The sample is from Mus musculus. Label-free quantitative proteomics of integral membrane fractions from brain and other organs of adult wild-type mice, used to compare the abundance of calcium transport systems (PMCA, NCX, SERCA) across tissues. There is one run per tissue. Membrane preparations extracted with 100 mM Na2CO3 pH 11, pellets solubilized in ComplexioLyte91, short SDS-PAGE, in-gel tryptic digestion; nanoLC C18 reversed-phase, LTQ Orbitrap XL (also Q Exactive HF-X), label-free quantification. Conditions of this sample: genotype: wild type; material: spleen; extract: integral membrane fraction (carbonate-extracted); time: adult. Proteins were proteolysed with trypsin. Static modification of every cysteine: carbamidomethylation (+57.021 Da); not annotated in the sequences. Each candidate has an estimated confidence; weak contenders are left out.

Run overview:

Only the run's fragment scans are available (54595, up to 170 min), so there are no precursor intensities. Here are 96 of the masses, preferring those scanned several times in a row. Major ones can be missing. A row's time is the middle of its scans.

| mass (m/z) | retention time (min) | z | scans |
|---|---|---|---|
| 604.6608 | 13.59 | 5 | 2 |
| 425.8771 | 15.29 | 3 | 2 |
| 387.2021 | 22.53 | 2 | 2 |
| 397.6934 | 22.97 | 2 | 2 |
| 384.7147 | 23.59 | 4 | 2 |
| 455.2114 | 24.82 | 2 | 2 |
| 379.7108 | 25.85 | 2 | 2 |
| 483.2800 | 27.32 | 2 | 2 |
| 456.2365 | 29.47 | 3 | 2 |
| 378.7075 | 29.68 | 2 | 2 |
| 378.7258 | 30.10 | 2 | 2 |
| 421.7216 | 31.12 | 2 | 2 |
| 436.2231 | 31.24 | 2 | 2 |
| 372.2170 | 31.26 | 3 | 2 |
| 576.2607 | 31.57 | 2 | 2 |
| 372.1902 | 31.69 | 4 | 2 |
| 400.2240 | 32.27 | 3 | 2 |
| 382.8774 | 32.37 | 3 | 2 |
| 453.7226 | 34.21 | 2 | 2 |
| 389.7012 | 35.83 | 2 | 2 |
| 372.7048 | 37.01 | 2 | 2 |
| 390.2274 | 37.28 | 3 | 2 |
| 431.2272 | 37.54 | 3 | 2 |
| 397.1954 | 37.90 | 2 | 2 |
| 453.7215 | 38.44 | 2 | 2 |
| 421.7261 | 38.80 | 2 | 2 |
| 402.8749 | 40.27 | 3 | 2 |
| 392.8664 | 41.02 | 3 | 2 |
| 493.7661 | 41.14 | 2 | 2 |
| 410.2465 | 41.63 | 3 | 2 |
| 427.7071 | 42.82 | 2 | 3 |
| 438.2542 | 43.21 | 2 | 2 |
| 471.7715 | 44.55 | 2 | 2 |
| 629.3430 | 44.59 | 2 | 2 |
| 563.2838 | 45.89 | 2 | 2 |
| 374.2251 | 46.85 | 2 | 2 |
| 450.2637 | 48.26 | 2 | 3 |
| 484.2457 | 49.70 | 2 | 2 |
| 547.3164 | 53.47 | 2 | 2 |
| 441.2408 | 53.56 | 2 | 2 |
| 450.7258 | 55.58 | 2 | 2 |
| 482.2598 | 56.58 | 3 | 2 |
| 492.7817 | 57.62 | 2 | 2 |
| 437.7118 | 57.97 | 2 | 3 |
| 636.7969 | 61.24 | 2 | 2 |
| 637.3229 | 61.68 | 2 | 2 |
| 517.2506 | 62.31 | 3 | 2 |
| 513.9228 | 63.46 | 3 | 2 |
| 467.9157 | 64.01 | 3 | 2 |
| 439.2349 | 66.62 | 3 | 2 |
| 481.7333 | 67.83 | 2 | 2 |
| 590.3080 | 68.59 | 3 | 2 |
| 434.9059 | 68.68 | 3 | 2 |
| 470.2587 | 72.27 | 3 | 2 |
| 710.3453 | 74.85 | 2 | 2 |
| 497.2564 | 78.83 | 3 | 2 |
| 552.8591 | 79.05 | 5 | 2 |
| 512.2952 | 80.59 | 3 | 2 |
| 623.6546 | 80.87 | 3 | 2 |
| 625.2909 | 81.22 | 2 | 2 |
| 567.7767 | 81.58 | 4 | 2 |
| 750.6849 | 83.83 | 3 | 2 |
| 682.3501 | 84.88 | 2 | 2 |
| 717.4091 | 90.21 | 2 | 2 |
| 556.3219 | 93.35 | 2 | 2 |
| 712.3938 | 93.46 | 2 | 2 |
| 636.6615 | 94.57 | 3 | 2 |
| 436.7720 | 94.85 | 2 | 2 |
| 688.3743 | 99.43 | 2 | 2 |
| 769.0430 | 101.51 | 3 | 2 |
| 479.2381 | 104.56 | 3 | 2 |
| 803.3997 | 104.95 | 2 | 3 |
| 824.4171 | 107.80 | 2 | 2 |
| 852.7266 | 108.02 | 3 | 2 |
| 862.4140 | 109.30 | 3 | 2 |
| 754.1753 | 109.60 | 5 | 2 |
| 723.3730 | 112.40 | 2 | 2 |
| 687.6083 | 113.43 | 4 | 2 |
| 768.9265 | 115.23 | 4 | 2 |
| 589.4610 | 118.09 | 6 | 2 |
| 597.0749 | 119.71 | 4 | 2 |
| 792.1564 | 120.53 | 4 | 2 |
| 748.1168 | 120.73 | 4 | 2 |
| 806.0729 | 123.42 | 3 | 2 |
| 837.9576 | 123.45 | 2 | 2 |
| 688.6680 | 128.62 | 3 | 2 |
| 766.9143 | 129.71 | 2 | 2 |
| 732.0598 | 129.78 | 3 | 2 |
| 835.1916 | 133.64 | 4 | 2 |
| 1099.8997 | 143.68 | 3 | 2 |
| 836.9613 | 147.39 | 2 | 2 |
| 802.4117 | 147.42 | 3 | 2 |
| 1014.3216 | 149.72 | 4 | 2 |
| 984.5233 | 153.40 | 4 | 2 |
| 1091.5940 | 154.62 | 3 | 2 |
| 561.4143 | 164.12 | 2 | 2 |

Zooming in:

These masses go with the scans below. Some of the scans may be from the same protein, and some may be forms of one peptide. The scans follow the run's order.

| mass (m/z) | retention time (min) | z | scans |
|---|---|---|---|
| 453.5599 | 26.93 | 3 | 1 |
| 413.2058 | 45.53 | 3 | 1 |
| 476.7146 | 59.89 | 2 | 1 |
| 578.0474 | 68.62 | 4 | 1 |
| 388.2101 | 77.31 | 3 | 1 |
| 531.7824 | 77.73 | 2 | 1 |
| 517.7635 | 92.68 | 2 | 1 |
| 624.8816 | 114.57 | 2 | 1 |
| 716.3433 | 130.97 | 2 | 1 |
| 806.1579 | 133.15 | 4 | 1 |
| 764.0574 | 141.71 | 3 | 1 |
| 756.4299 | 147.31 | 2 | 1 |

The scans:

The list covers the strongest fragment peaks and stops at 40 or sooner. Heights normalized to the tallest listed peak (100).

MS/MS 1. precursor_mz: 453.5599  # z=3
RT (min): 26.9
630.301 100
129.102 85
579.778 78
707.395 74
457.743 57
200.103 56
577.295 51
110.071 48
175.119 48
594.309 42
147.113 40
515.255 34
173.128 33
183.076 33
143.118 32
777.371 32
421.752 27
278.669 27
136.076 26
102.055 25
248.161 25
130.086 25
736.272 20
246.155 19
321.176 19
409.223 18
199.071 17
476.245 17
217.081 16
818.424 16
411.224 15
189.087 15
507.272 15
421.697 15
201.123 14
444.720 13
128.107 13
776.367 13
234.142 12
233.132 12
Possible identities: {"VTEDSGVDRQPR": 0.99}
Protein: Latent-transforming growth factor beta-binding protein 1 (Ltbp1, Q8CG19)
Marked peaks: [(175.119, "y1"), (278.669, "y4 2+"), (457.743, "y8 2+"), (515.255, "y9 2+"), (579.778, "y10 2+"), (630.301, "y11 2+"), (201.123, "b2"), (173.128, "a2"), (102.055, "imm(E)")]

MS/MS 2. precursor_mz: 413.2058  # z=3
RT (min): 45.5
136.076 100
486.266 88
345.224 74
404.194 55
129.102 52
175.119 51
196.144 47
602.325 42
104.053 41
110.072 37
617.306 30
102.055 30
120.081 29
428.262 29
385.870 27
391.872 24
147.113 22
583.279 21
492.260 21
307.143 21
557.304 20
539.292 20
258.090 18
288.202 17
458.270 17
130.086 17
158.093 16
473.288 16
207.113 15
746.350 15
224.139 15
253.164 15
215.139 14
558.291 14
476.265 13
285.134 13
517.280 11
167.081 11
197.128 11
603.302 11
Possible identities: {"LRSEMEM[Oxidation]GLR": 0.99}
Protein: Hexokinase-1 (Hk1, P17710)
Marked peaks: [(175.119, "y1"), (288.202, "y2"), (345.224, "y3"), (492.260, "y4"), (486.266, "b4"), (617.306, "b5"), (746.350, "b6"), (158.093, "y1-NH3"), (428.262, "y4-CH4SO"), (557.304, "y5-CH4SO"), (253.164, "b2-NH3"), (458.270, "a4"), (391.872, "precursor-CH4SO 3+"), (102.055, "imm(E)"), (104.053, "imm(M)")]

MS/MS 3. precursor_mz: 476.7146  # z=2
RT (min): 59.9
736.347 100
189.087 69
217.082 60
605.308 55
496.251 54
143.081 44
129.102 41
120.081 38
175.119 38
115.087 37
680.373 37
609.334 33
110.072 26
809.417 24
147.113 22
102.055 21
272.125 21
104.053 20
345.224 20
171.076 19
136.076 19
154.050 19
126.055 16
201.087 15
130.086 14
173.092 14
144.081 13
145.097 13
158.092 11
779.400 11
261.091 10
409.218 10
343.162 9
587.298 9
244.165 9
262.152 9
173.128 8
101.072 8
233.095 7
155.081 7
Possible identities: {"SEMEMGLR": 0.95}
Protein: Hexokinase-1 (Hk1, P17710)
Marked peaks: [(175.119, "y1"), (345.224, "y3"), (605.308, "y5"), (736.347, "y6"), (217.082, "b2"), (158.092, "y1-NH3"), (587.298, "y5-H2O"), (189.087, "a2"), (102.055, "imm(E)"), (104.053, "imm(M)")]

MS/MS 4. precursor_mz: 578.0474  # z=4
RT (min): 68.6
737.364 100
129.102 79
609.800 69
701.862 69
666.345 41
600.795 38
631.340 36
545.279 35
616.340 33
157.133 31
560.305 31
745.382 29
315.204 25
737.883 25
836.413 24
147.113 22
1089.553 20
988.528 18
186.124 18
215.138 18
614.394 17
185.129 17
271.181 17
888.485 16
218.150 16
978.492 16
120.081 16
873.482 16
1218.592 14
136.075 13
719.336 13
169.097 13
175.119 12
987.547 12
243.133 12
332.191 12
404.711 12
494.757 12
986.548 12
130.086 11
Possible identities: {"GKFTTSDVAAIETDKEGVQNAK": 0.99}
Protein: Hexokinase-1 (Hk1, P17710)
Marked peaks: [(147.113, "y1"), (218.150, "y2"), (332.191, "y3"), (616.340, "y6"), (745.382, "y7"), (873.482, "y8"), (494.757, "y9 2+"), (1089.553, "y10"), (545.279, "y10 2+"), (1218.592, "y11"), (609.800, "y11 2+"), (666.345, "y12 2+"), (701.862, "y13 2+"), (186.124, "b2"), (836.413, "b8"), (978.492, "b10"), (129.102, "y1-H2O"), (130.086, "y1-NH3"), (600.795, "y11-H2O 2+"), (169.097, "b2-NH3"), (719.336, "b7-H2O"), (157.133, "int. AI-CO"), (185.129, "int. AI"), (215.138, "int. IE-CO"), (243.133, "int. IE"), (120.081, "imm(F)")]

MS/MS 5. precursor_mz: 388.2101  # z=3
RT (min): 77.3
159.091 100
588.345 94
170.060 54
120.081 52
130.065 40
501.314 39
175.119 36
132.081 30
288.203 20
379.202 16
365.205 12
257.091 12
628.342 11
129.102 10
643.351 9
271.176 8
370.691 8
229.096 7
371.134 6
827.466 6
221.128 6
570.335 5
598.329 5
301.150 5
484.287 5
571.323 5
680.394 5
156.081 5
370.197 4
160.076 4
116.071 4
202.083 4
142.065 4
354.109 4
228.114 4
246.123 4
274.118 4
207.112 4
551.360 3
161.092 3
Possible identities: {"FSTFELYKK": 0.90}
Protein: Mitochondrial 2-oxodicarboxylate carrier (Slc25a21, Q8BZ09)
Marked peaks: [(551.360, "y4"), (680.394, "y5"), (827.466, "y6"), (129.102, "y1-H2O"), (207.112, "a2"), (120.081, "imm(F)")]

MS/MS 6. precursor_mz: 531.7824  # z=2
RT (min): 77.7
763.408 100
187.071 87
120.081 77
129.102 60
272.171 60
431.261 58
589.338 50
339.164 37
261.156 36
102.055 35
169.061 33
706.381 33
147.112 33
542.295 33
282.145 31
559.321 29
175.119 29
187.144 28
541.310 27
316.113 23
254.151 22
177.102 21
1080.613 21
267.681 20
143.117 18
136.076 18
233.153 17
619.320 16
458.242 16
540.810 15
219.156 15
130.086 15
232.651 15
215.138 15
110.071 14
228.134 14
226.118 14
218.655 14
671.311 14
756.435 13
Possible identities: {"EGLGFQGLNK": 0.99}
Protein: Mitochondrial 2-oxodicarboxylate carrier (Slc25a21, Q8BZ09)
Marked peaks: [(147.112, "y1"), (261.156, "y2"), (431.261, "y4"), (559.321, "y5"), (706.381, "y6"), (763.408, "y7"), (187.071, "b2"), (129.102, "y1-H2O"), (130.086, "y1-NH3"), (542.295, "y5-NH3"), (169.061, "b2-H2O"), (282.145, "b3-H2O"), (339.164, "b4-H2O"), (671.311, "b7-H2O"), (102.055, "a1"), (228.134, "int. LN"), (120.081, "imm(F)")]

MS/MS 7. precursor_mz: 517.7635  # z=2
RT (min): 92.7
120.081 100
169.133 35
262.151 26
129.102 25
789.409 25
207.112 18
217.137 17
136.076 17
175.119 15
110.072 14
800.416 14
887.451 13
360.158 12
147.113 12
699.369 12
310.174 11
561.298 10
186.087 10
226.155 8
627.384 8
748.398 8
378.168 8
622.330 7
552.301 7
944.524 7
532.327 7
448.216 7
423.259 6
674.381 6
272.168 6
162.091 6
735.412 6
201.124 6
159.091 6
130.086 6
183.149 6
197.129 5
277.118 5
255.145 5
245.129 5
Compared with scan 5, this peptide measures about 128.10 Da lighter. Moved by the same mass: that scan's y4 to 423.259 (y3 here), y5 to 552.301 (y4 here), y6 to 699.369 (y5 here).
Possible identities: {"FSTFELYK": 0.99}
Protein: Mitochondrial 2-oxodicarboxylate carrier (Slc25a21, Q8BZ09)
Marked peaks: [(147.113, "y1"), (310.174, "y2"), (423.259, "y3"), (552.301, "y4"), (699.369, "y5"), (800.416, "y6"), (887.451, "y7"), (129.102, "y1-H2O"), (130.086, "y1-NH3"), (207.112, "a2"), (277.118, "int. FE"), (378.168, "int. TFE"), (120.081, "imm(F)"), (136.076, "imm(Y)")]

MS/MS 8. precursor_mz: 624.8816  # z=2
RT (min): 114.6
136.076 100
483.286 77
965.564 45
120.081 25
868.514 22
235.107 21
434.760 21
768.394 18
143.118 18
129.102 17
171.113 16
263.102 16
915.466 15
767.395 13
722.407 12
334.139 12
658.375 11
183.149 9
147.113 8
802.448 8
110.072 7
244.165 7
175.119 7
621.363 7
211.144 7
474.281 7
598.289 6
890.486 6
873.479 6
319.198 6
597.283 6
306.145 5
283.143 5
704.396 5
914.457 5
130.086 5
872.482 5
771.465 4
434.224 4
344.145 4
Possible identities: {"GIIPPILAETPK": 0.99}
Protein: Mitochondrial 2-oxodicarboxylate carrier (Slc25a21, Q8BZ09)
Marked peaks: [(147.113, "y1"), (244.165, "y2"), (658.375, "y6"), (771.465, "y7"), (868.514, "y8"), (434.760, "y8 2+"), (965.564, "y9"), (483.286, "y9 2+"), (171.113, "b2"), (129.102, "y1-H2O"), (130.086, "y1-NH3"), (474.281, "y9-H2O 2+"), (143.118, "a2"), (183.149, "int. IP-CO"), (211.144, "int. IP"), (621.363, "int. PPILAE")]

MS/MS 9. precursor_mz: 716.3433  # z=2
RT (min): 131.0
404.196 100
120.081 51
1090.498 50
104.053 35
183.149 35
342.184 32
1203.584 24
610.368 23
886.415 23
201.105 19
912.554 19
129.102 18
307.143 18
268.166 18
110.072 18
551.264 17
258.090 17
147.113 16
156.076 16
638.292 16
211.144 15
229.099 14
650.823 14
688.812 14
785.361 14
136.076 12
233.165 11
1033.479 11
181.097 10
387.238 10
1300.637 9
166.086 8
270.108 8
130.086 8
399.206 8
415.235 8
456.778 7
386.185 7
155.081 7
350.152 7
Possible identities: {"MPLGFTFSFPCK": 0.99}
Protein: Hexokinase-1 (Hk1, P17710)
Marked peaks: [(147.113, "y1"), (307.143, "y2"), (404.196, "y3"), (551.264, "y4"), (638.292, "y5"), (785.361, "y6"), (886.415, "y7"), (1033.479, "y8"), (1090.498, "y9"), (1203.584, "y10"), (1300.637, "y11"), (650.823, "y11 2+"), (229.099, "b2"), (342.184, "b3"), (399.206, "b4"), (129.102, "y1-H2O"), (130.086, "y1-NH3"), (386.185, "y3-H2O"), (201.105, "a2"), (183.149, "int. PL-CO"), (211.144, "int. PL"), (258.090, "int. PC"), (268.166, "int. PLG"), (415.235, "int. PLGF"), (104.053, "imm(M)"), (120.081, "imm(F)")]

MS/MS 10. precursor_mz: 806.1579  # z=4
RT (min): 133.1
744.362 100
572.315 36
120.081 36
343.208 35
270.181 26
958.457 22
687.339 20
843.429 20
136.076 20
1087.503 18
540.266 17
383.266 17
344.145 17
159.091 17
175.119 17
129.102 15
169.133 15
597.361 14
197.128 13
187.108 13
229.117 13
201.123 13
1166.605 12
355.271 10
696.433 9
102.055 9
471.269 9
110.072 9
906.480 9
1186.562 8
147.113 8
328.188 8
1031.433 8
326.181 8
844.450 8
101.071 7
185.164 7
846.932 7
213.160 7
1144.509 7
Possible identities: {"VGIIVDVLSDTASNHNGFPVVEDVGDTQPAR": 0.99}
Protein: H(+)/Cl(-) exchange transporter 7 (Clcn7, O70496)
Marked peaks: [(175.119, "y1"), (343.208, "y3"), (471.269, "y4"), (572.315, "y5"), (687.339, "y6"), (744.362, "y7"), (843.429, "y8"), (958.457, "y9"), (1087.503, "y10"), (1186.562, "y11"), (270.181, "b3"), (383.266, "b4"), (597.361, "b6"), (696.433, "b7"), (846.932, "b17 2+"), (326.181, "y3-NH3"), (129.102, "a2"), (355.271, "a4"), (169.133, "int. PV-CO"), (185.164, "int. IV-CO"), (197.128, "int. PV"), (201.123, "int. LS"), (213.160, "int. IV"), (229.117, "int. VE"), (328.188, "int. IVD"), (344.145, "int. VED"), (540.266, "int. PVVED"), (101.071, "imm(Q)"), (102.055, "imm(E)"), (110.072, "imm(H)"), (120.081, "imm(F)")]

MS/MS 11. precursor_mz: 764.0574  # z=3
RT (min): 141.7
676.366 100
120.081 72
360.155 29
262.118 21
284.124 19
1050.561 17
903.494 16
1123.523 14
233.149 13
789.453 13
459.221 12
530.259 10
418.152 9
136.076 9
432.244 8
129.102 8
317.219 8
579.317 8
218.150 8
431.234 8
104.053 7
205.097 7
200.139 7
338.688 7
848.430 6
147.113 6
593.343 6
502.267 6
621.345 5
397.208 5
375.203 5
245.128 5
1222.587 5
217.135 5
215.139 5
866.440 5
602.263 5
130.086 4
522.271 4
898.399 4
Possible identities: {"FGIGFVSGTMGSVFNIPFDVAK": 0.99}
Protein: Mitochondrial 2-oxodicarboxylate carrier (Slc25a21, Q8BZ09)
Marked peaks: [(147.113, "y1"), (218.150, "y2"), (317.219, "y3"), (432.244, "y4"), (579.317, "y5"), (676.366, "y6"), (338.688, "y6 2+"), (789.453, "y7"), (903.494, "y8"), (1050.561, "y9"), (205.097, "b2"), (375.203, "b4"), (522.271, "b5"), (621.345, "b6"), (866.440, "b9"), (129.102, "y1-H2O"), (130.086, "y1-NH3"), (200.139, "y2-H2O"), (848.430, "b9-H2O"), (1123.523, "b12-H2O"), (1222.587, "b13-H2O"), (593.343, "a6"), (217.135, "int. PF-CO"), (245.128, "int. PF"), (262.118, "int. FN"), (360.155, "int. PFD"), (459.221, "int. PFDV"), (530.259, "int. PFDVA"), (104.053, "imm(M)"), (120.081, "imm(F)")]

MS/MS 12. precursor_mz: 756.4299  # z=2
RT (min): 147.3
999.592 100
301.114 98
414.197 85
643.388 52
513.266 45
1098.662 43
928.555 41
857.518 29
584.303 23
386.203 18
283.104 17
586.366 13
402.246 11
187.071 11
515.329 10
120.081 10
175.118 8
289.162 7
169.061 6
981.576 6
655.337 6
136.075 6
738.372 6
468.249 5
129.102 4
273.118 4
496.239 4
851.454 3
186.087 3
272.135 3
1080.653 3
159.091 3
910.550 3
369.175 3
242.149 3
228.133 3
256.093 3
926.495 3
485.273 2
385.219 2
Possible identities: {"[Formyl]-SANLVAATLGAILNR": 0.85}
Protein: Hexokinase-1 (Hk1, P17710)
Marked peaks: [(175.118, "y1"), (289.162, "y2"), (402.246, "y3"), (515.329, "y4"), (586.366, "y5"), (643.388, "y6"), (857.518, "y8"), (928.555, "y9"), (999.592, "y10"), (1098.662, "y11"), (187.071, "b2"), (301.114, "b3"), (414.197, "b4"), (513.266, "b5"), (584.303, "b6"), (655.337, "b7"), (926.495, "b10"), (272.135, "y2-NH3"), (385.219, "y3-NH3"), (910.550, "y9-H2O"), (981.576, "y10-H2O"), (1080.653, "y11-H2O"), (169.061, "b2-H2O"), (283.104, "b3-H2O"), (496.239, "b5-NH3"), (738.372, "b8-H2O"), (851.454, "b9-H2O"), (273.118, "a3"), (386.203, "a4"), (485.273, "a5"), (186.087, "int. AN"), (228.133, "int. NL"), (242.149, "int. VAA")]

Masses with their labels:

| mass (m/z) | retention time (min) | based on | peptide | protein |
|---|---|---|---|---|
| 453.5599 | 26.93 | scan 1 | VTEDSGVDRQPR | Ltbp1 |
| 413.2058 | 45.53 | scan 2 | LRSEMEM[Oxidation]GLR | Hk1 |
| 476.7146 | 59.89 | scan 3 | SEMEMGLR | Hk1 |
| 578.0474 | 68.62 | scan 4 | GKFTTSDVAAIETDKEGVQNAK | Hk1 |
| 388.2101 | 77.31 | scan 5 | FSTFELYKK | Slc25a21 |
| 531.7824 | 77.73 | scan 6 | EGLGFQGLNK | Slc25a21 |
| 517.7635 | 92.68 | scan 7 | FSTFELYK | Slc25a21 |
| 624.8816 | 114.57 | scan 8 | GIIPPILAETPK | Slc25a21 |
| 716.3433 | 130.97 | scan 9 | MPLGFTFSFPCK | Hk1 |
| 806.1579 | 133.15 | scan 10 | VGIIVDVLSDTASNHNGFPVVEDVGDTQPAR | Clcn7 |
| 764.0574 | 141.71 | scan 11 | FGIGFVSGTMGSVFNIPFDVAK | Slc25a21 |
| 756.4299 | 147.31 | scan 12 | [Formyl]-SANLVAATLGAILNR | Hk1 |

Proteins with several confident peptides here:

- Scans 2, 3, 4, 9 and 12: 5 peptides of Hexokinase-1 (Hk1, P17710). These scans cover residues 388-409, 438-452, 547-556 and 652-663 of its 974 residues.
- Scans 5, 6, 7, 8 and 11: 5 peptides of Mitochondrial 2-oxodicarboxylate carrier (Slc25a21, Q8BZ09). These scans cover residues 74-85, 90-98, 160-169 and 210-231 of its 298 residues.